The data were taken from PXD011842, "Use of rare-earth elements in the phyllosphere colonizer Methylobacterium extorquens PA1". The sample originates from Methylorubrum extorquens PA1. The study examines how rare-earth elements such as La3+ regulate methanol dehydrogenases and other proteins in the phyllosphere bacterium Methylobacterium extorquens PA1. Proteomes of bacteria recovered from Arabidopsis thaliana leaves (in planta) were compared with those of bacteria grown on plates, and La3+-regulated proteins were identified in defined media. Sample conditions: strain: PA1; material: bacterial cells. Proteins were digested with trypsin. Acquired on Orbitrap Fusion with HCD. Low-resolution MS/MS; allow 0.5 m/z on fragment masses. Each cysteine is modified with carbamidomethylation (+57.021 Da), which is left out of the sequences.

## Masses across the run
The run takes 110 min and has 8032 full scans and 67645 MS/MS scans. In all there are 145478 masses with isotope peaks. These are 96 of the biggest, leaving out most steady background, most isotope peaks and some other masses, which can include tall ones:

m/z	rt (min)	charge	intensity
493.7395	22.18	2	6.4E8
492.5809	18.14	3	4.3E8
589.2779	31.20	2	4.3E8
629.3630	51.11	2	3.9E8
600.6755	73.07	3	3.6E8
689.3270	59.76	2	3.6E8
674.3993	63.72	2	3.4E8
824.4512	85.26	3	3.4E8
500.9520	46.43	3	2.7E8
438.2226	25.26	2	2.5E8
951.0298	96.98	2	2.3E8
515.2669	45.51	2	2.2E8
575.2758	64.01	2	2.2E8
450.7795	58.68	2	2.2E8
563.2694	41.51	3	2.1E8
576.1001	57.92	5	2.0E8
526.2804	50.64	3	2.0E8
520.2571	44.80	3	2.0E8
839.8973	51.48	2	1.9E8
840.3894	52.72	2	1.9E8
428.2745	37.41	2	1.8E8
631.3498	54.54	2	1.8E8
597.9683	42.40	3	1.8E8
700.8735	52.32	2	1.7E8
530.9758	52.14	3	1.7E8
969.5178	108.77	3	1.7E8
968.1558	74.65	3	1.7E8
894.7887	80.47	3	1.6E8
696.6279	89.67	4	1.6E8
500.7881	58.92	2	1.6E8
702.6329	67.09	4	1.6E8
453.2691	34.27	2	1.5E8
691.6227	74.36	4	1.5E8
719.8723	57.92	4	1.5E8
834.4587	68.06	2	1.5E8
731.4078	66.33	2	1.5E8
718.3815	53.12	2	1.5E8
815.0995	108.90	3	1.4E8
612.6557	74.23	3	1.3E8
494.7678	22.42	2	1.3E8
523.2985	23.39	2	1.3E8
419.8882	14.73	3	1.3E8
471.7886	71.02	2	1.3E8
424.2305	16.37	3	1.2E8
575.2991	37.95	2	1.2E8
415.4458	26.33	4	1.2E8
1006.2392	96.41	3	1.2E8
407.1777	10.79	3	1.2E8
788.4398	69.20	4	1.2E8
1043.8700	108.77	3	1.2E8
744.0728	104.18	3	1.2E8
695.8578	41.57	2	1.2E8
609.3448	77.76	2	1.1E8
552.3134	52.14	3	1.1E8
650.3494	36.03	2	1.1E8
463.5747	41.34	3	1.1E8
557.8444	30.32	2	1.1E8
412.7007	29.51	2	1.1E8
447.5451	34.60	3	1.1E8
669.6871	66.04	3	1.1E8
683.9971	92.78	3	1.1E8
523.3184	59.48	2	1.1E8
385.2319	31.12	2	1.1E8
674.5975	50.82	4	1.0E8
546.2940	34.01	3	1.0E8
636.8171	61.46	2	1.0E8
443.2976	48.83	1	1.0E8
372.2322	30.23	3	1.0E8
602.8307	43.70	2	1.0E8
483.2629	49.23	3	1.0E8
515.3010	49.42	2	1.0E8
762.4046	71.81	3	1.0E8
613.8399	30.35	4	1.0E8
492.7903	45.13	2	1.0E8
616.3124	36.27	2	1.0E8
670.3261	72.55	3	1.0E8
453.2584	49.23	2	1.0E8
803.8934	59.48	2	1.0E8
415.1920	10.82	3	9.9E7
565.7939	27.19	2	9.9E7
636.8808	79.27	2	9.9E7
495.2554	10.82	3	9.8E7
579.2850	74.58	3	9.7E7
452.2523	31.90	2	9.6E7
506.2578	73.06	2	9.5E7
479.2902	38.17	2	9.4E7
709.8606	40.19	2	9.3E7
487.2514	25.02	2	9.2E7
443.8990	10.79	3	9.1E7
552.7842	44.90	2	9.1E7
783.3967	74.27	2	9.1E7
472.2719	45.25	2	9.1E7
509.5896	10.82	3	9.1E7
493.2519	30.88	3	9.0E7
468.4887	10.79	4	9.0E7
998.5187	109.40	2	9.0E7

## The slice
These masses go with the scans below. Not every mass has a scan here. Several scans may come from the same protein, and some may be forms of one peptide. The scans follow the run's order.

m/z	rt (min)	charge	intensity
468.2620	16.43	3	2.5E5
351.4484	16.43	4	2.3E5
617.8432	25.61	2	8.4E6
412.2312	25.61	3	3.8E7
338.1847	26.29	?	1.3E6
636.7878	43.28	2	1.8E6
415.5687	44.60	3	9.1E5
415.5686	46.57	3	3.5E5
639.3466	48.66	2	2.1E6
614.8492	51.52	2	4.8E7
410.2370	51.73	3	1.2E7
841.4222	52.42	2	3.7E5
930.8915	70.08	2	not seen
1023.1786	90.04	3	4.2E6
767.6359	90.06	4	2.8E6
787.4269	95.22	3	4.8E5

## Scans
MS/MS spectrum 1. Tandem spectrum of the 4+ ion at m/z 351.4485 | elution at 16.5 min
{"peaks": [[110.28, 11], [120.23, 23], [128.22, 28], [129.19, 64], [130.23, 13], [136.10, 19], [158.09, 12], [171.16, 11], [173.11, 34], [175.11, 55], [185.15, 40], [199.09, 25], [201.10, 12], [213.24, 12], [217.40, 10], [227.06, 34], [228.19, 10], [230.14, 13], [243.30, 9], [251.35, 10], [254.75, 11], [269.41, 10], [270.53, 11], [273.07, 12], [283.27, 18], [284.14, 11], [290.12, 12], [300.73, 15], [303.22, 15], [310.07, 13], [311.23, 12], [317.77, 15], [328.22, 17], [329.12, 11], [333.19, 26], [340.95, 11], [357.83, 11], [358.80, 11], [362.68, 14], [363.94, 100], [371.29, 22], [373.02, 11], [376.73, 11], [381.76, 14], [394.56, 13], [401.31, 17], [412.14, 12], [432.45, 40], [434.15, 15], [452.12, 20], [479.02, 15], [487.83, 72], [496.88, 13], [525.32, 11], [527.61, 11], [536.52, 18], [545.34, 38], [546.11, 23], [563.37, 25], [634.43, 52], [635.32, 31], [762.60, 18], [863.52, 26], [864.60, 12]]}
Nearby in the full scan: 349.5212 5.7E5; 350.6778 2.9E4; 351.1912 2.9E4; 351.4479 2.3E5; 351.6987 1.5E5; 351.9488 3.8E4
Ions assigned: y9^3+ = 363.94; y1 = 175.11; y5 = 634.43; a2 = 185.15; y7^2+ = 432.45; y9^2+ = 545.34; y7 = 863.52; y4 = 563.37; y5^2+ = 317.77; y2 = 303.22; y6^2+ = 381.76; y8^2+ = 496.88; y7 M+1 = 864.60; b2 = 213.24
Call: IVTPETKAEMKR [very high]
Source protein: Ketol-acid reductoisomerase (NADP(+)) (ilvC, A9VZF3, Methylorubrum extorquens)

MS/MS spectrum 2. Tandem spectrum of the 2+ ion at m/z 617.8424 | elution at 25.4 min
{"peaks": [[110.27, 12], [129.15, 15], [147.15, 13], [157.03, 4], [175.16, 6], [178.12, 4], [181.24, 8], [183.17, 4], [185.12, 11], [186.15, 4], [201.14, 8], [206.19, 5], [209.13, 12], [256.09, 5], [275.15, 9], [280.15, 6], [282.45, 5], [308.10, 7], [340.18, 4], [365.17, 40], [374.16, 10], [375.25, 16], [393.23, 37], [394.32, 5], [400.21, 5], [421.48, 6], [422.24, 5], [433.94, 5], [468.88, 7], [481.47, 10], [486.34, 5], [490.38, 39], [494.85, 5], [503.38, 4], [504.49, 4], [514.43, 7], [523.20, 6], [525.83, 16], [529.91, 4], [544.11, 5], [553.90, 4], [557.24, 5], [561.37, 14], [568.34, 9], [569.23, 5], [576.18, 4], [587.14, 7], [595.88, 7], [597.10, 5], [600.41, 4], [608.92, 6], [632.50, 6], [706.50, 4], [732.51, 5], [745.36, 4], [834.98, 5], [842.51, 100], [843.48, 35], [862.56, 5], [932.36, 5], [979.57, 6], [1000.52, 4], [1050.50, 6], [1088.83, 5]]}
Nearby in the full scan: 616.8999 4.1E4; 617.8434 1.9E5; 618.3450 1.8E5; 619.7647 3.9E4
Ions assigned: y8 = 842.51; a4 = 365.17; y9^2+ or b5 = 490.38; b4 = 393.23; y8 M+1 = 843.48; y10^2+ = 525.83; b4-H2O = 375.25; y1-H2O = 129.15; y11^2+ = 561.37; y1 = 147.15; b2 = 185.12; y9-H2O^2+ = 481.47; y4 = 374.16; y3 = 275.15; y2-NH3 = 201.14; y10 = 1050.50; y9 = 979.57; prec-H2O^2+ = 608.92; y5-NH3 = 486.34; b3 = 256.09; b7 = 732.51; b4 M+1 = 394.32; y5 = 503.38; y7 = 745.36
Call: LAAHPIEEVGAK [very high]
Source protein: Ketol-acid reductoisomerase (NADP(+)) (ilvC, A9VZF3, Methylorubrum extorquens)

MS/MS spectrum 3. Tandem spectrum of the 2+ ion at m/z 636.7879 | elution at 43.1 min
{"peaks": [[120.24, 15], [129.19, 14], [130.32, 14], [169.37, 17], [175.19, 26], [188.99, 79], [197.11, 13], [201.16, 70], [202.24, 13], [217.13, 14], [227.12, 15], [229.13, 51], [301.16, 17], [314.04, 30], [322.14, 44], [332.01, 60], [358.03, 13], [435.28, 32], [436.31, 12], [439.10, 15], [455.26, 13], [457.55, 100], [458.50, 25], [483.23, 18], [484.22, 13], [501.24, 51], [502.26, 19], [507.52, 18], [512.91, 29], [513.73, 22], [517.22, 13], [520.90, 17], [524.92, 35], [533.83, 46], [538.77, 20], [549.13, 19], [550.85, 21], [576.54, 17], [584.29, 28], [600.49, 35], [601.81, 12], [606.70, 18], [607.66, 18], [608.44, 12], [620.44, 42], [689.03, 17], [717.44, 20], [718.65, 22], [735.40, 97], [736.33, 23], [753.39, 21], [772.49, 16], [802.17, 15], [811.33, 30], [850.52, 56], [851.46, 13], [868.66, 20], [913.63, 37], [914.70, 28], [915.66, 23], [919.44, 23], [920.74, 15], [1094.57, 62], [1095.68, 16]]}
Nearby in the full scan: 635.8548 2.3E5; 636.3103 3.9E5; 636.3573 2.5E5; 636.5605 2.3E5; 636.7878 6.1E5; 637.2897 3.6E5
Ions assigned: no assignments
Call: unassigned

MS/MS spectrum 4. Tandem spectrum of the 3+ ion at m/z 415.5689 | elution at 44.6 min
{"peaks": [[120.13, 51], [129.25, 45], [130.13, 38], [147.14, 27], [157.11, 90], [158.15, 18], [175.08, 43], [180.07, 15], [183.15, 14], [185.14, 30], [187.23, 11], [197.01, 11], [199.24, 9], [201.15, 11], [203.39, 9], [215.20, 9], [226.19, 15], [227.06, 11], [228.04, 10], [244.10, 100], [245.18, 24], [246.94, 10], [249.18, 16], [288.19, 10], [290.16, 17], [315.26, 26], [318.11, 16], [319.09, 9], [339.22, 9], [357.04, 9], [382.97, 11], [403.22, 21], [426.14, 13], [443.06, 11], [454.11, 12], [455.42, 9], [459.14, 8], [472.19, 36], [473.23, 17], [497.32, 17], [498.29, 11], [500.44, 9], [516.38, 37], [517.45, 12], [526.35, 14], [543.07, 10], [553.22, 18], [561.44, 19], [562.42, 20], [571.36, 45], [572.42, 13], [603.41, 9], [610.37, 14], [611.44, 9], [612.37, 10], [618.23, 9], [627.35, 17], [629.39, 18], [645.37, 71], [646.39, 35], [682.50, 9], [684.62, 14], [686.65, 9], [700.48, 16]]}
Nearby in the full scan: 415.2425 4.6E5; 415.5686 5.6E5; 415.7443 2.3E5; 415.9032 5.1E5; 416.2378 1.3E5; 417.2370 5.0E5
Ions assigned: b2 or y2 = 244.10; b5 = 571.36; b4 = 472.19; y1 = 147.14; y3 = 315.26; y2-H2O or b2-H2O = 226.19; b5 M+1 = 572.42; b3-H2O = 339.22
Call: KDLDVLM[Oxidation]VAPK [very high]
Source protein: Ketol-acid reductoisomerase (NADP(+)) (ilvC, A9VZF3, Methylorubrum extorquens)

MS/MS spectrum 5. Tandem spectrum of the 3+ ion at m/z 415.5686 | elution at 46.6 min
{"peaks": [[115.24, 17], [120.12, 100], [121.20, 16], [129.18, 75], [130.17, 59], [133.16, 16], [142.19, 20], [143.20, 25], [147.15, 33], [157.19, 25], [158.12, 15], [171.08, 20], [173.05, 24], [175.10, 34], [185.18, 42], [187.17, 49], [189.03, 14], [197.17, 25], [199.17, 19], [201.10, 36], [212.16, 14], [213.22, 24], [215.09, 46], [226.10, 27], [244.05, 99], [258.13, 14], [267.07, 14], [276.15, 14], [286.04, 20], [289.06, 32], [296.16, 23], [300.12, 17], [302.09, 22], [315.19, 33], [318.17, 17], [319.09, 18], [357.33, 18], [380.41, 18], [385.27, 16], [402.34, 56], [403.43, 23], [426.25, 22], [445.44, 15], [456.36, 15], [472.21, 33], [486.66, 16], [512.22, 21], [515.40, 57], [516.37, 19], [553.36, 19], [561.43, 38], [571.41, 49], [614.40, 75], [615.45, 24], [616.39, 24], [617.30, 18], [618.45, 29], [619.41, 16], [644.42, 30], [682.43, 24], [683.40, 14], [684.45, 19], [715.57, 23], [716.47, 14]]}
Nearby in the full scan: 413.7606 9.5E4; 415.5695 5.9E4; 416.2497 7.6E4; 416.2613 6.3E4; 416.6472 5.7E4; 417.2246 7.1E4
Same precursor as scan 4, but 2 min later. The peaks in common include that scan's b4, b5, y1 and y3.
Ions assigned: y2 or b2 = 244.05; y1-H2O = 129.18; b5 = 571.41; y5 = 561.43; y1 = 147.15; y3 = 315.19; b4 = 472.21; b2-H2O or y2-H2O = 226.10; b6 = 684.45; b3 = 357.33
Call: KDLDVLM[Oxidation]VAPK [high]
Source protein: Ketol-acid reductoisomerase (NADP(+)) (ilvC, A9VZF3, Methylorubrum extorquens)

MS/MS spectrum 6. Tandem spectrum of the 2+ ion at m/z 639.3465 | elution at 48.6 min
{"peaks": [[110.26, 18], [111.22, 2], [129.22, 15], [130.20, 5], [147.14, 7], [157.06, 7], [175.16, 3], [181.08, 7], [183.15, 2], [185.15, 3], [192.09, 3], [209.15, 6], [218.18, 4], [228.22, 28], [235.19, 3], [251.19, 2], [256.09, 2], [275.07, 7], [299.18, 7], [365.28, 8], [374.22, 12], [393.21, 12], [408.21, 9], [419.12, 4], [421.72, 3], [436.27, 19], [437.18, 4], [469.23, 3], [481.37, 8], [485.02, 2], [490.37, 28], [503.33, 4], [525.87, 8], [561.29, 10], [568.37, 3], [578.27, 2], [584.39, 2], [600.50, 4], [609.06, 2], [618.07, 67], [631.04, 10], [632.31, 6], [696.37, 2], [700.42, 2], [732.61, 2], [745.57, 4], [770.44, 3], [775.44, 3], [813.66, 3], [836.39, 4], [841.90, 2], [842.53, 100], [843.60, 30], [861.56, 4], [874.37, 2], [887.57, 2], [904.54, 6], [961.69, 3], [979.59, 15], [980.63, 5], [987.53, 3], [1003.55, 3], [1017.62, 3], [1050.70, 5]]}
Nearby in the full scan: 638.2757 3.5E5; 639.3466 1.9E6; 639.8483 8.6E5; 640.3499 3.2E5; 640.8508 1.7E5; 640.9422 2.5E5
Against scan 2, this peptide measures about 43.01 Da heavier. Recurring here: scan 2's y4, y5, y7, y8, y9, y10, y10^2+ and y11^2+. Moved by the same mass: that scan's b2 to 228.22, b3 to 299.18, b4 to 436.27, b7 to 775.44.
Ions assigned: y8 = 842.53; y8 M+1 = 843.60; b2 = 228.22; y9^2+ = 490.37; b4 = 436.27; imm H = 110.26; a1 or y1-H2O = 129.22; y9 = 979.59; y4 = 374.22; y11^2+ = 561.29; a4 = 408.21; y9-H2O^2+ = 481.37; y10^2+ = 525.87; y1 = 147.14; b3 = 299.18; b1 = 157.06; y3 = 275.07; b8 = 904.54; y6 = 632.31; y9 M+1 = 980.63; y10 = 1050.70; b4 M+1 = 437.18; y2 = 218.18; y5 = 503.33; y7 = 745.57; y8^2+ = 421.72; b7 = 775.44; b9 = 1003.55
Call: [Carbamyl]-LAAHPIEEVGAK [high]
Source protein: Ketol-acid reductoisomerase (NADP(+)) (ilvC, A9VZF3, Methylorubrum extorquens)

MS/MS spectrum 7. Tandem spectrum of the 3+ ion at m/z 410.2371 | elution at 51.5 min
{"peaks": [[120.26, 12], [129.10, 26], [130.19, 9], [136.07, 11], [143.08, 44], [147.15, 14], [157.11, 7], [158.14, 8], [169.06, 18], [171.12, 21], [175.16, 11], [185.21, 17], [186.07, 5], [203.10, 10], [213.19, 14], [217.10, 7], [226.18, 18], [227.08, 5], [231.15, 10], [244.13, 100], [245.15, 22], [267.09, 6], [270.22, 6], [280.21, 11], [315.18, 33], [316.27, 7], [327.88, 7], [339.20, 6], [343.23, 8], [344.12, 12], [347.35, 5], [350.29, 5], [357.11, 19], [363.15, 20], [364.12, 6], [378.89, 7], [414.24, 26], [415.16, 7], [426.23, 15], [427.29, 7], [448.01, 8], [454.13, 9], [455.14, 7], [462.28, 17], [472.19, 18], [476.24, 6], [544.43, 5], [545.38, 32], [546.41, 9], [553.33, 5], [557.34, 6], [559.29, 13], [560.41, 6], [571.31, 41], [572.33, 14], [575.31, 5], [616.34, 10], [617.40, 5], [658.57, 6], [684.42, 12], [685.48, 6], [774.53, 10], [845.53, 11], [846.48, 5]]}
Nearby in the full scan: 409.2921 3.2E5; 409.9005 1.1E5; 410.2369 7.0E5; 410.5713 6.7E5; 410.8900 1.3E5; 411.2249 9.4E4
Relative to scan 5, the neutral mass is about 15.99 Da lighter. Recurring here: that scan's b3, b4, b5, b6, y1 and y3. Shifted by that mass: scan 5's y5 to 545.38.
Ions assigned: y2 or b2 = 244.13; b5 = 571.31; y3 = 315.18; y5 = 545.38; y4 = 414.24; y1-H2O = 129.10; b3 = 357.11; b4 = 472.19; y2-H2O or b2-H2O = 226.18; b5 M+1 = 572.33; y1 = 147.15; b6 = 684.42; y5 M+1 = 546.41; b4-H2O = 454.13; y3^2+ = 158.14; y4 M+1 = 415.16; b3-H2O = 339.20; b6 M+1 = 685.48; b5-H2O = 553.33
Call: KDLDVLMVAPK [very high]
Source protein: Ketol-acid reductoisomerase (NADP(+)) (ilvC, A9VZF3, Methylorubrum extorquens)

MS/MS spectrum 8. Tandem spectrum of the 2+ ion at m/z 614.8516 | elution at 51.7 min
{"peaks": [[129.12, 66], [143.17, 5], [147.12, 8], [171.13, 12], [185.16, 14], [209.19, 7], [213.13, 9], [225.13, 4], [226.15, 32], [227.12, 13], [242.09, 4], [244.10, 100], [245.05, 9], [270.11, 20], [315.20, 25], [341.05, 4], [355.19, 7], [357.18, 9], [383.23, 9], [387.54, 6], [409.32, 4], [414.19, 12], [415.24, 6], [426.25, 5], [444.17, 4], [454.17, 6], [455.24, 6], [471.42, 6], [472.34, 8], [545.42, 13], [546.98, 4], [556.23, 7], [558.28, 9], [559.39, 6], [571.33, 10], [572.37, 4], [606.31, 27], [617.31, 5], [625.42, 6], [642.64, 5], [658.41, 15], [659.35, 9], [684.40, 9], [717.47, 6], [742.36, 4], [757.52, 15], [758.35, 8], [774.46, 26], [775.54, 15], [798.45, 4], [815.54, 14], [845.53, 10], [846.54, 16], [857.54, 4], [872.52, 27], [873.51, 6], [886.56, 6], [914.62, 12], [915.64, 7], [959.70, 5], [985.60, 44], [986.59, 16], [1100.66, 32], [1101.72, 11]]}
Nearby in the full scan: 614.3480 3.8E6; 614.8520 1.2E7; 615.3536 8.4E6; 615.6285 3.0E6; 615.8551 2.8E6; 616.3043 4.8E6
Same neutral mass as scan 7, at another charge and at about the same time. Shared peaks include scan 7's b3, b4, b5, b6, y1, y3, y4 and y5.
Ions assigned: y2 or b2 = 244.10; y1-H2O = 129.12; y9 = 985.60; y10 = 1100.66; b2-H2O or y2-H2O = 226.15; y8 = 872.52; y3 = 315.20; y9 M+1 = 986.59; y7 = 757.52; y6 = 658.41; b7 = 815.54; y5 = 545.42; b8 = 914.62; y4 = 414.19; y10 M+1 = 1101.72; b5 = 571.33; b3 = 357.18; b6 = 684.40; y1 = 147.12; y7 M+1 = 758.35; b4 = 472.34; b8 M+1 = 915.64; a8 = 886.56; y8 M+1 = 873.51; b4-NH3 = 455.24; b4-H2O = 454.17; b5 M+1 = 572.37; b7-NH3 = 798.45
Call: KDLDVLMVAPK [very high]
Source protein: Ketol-acid reductoisomerase (NADP(+)) (ilvC, A9VZF3, Methylorubrum extorquens)

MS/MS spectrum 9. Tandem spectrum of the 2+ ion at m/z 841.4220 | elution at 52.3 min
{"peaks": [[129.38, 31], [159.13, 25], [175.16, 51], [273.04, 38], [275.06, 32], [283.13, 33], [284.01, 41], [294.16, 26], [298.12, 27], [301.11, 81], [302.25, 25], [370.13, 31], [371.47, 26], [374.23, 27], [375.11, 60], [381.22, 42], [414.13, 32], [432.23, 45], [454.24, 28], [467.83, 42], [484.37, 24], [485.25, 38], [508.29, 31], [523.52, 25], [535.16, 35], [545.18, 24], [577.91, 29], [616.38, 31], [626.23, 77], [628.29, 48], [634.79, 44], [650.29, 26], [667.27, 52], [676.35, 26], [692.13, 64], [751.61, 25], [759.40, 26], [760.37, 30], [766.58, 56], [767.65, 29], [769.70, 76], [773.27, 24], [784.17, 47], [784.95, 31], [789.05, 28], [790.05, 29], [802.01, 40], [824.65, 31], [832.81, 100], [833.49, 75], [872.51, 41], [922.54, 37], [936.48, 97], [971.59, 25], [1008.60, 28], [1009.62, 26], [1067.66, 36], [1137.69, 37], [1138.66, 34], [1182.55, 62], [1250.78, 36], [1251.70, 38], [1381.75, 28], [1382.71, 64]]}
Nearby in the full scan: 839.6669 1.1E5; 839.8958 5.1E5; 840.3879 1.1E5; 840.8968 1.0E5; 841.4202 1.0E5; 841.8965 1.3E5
Ions assigned: prec-H2O^2+ = 832.81; b2 = 301.11; y7 = 766.58; y6 = 667.27; b3 = 432.23; y3 = 381.22; b2-NH3 = 284.01; a2 = 273.04; y10 = 1137.69; y11 = 1250.78; b2-H2O = 283.13; b3-H2O = 414.13; y7 M+1 = 767.65; y9 = 1008.60; y12 = 1381.75; y2 = 294.16; y6-NH3 = 650.29; imm W = 159.13; b4 = 545.18
Call: NWMLENKVGQTSFK [very high]
Source protein: Ketol-acid reductoisomerase (NADP(+)) (ilvC, A9VZF3, Methylorubrum extorquens)

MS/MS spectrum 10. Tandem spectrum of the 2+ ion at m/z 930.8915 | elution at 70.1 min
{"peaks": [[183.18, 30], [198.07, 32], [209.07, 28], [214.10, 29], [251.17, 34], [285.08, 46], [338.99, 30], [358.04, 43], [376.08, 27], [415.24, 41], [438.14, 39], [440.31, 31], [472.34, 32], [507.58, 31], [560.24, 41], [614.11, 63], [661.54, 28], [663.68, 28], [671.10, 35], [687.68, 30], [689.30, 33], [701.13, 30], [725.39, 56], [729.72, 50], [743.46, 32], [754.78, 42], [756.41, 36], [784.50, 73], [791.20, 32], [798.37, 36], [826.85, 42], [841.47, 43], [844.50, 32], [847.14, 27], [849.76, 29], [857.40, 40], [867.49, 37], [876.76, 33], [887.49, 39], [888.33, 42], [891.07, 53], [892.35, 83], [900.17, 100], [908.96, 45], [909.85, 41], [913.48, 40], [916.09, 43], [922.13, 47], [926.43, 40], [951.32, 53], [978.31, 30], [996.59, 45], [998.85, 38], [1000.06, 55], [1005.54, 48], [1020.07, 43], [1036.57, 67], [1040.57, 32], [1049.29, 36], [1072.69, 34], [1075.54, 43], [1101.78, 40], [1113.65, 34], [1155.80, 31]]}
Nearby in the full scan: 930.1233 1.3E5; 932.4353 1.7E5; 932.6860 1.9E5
Ions assigned: no assignments
Call: no peptide assigned

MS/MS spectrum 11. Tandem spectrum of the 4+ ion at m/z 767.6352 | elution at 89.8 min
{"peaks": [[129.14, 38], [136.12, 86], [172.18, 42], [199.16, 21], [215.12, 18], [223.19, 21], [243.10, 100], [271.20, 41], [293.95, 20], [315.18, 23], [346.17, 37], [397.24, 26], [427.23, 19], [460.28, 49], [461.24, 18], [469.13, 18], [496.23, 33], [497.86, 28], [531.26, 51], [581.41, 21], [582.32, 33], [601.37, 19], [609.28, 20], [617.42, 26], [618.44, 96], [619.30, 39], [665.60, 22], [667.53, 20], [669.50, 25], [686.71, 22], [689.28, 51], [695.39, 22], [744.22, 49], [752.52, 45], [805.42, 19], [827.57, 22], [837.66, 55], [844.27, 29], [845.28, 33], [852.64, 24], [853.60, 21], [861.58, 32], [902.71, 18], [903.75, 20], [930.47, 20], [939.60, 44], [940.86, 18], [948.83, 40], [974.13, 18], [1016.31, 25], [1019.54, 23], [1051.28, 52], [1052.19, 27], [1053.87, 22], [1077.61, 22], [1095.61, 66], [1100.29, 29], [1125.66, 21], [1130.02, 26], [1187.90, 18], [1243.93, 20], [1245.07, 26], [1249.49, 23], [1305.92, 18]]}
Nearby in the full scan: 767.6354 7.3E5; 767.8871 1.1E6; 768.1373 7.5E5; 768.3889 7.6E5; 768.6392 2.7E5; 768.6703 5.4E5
Ions assigned: y7 = 618.44; imm Y = 136.12; y6 = 531.26; y8 = 689.28; y5 = 460.28; y10 = 939.60; b3 = 172.18; b4 = 271.20; y7 M+1 = 619.30; y4 = 346.17; b7 = 582.32; y14^2+ = 669.50; y9 = 852.64; b8 = 695.39; y26^2+ = 1243.93; y7-NH3 = 601.37; y5 M+1 = 461.24; y2-NH3 = 215.12; y19^2+ = 902.71; b6 = 469.13
Call: GGGVPTLIAIAQDASGNAHDLGLSYASANGGGR [high]
Source protein: Ketol-acid reductoisomerase (NADP(+)) (ilvC, A9VZF3, Methylorubrum extorquens)

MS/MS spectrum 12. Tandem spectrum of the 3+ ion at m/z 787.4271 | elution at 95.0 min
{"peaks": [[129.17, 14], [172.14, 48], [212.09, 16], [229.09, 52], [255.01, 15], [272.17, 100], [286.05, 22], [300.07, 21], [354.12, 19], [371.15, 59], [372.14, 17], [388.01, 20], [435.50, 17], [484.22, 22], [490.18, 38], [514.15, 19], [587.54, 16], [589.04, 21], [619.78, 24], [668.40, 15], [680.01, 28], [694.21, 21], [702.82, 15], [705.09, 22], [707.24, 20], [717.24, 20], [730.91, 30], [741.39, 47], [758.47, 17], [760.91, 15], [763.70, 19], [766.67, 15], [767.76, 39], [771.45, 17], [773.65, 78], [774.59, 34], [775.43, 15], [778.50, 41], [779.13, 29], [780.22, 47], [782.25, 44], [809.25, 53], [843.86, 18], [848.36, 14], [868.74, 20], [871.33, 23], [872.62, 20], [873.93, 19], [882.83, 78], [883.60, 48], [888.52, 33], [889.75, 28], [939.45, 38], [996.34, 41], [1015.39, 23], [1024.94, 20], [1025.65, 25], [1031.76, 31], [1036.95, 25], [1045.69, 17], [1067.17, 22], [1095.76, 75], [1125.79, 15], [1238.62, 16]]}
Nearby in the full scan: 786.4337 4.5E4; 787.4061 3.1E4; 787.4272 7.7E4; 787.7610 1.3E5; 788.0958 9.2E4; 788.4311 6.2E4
Ions assigned: y2 = 272.17; y13^2+ = 773.65; y15^2+ = 882.83; b4 = 371.15; y14^2+ = 809.25; b2 = 229.09; b1 = 172.14; y6 = 741.39; y16^2+ = 939.45; y7 = 888.52; y8 = 1025.65; y10^2+ = 619.78; b5 = 484.22; y12^2+ = 705.09; b3 = 300.07; b4-NH3 = 354.12; y4 = 514.15; b4 M+1 = 372.14; y10 = 1238.62; b2-NH3 = 212.09; b13^2+ = 668.40
Call: [Carbamyl]-QGAALLFAHGLNVHFNLIEPR [high]
Source protein: Ketol-acid reductoisomerase (NADP(+)) (ilvC, A9VZF3, Methylorubrum extorquens)

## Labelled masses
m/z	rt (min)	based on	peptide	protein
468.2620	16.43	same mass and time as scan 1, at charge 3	IVTPETKAEMKR	ilvC
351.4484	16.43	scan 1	IVTPETKAEMKR	ilvC
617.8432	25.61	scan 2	LAAHPIEEVGAK	ilvC
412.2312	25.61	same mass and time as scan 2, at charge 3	LAAHPIEEVGAK	ilvC
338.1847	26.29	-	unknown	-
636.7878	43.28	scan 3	unknown	-
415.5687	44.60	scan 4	KDLDVLM[Oxidation]VAPK	ilvC
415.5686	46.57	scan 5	KDLDVLM[Oxidation]VAPK	ilvC
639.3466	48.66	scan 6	[Carbamyl]-LAAHPIEEVGAK	ilvC
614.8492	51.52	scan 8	KDLDVLMVAPK	ilvC
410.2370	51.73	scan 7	KDLDVLMVAPK	ilvC
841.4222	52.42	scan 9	NWMLENKVGQTSFK	ilvC
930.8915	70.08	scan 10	unknown	-
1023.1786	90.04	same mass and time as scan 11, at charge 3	GGGVPTLIAIAQDASGNAHDLGLSYASANGGGR	ilvC
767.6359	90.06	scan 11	GGGVPTLIAIAQDASGNAHDLGLSYASANGGGR	ilvC
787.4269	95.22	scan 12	[Carbamyl]-QGAALLFAHGLNVHFNLIEPR	ilvC

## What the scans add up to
- Scans 1, 2, 4, 5, 6, 7, 8, 9, 11 and 12: 6 peptides of Ketol-acid reductoisomerase (NADP(+)) (ilvC, A9VZF3, Methylorubrum extorquens). These scans cover residues 100-131, 144-176, 266-277, 290-303 and 309-320 of its 339 residues.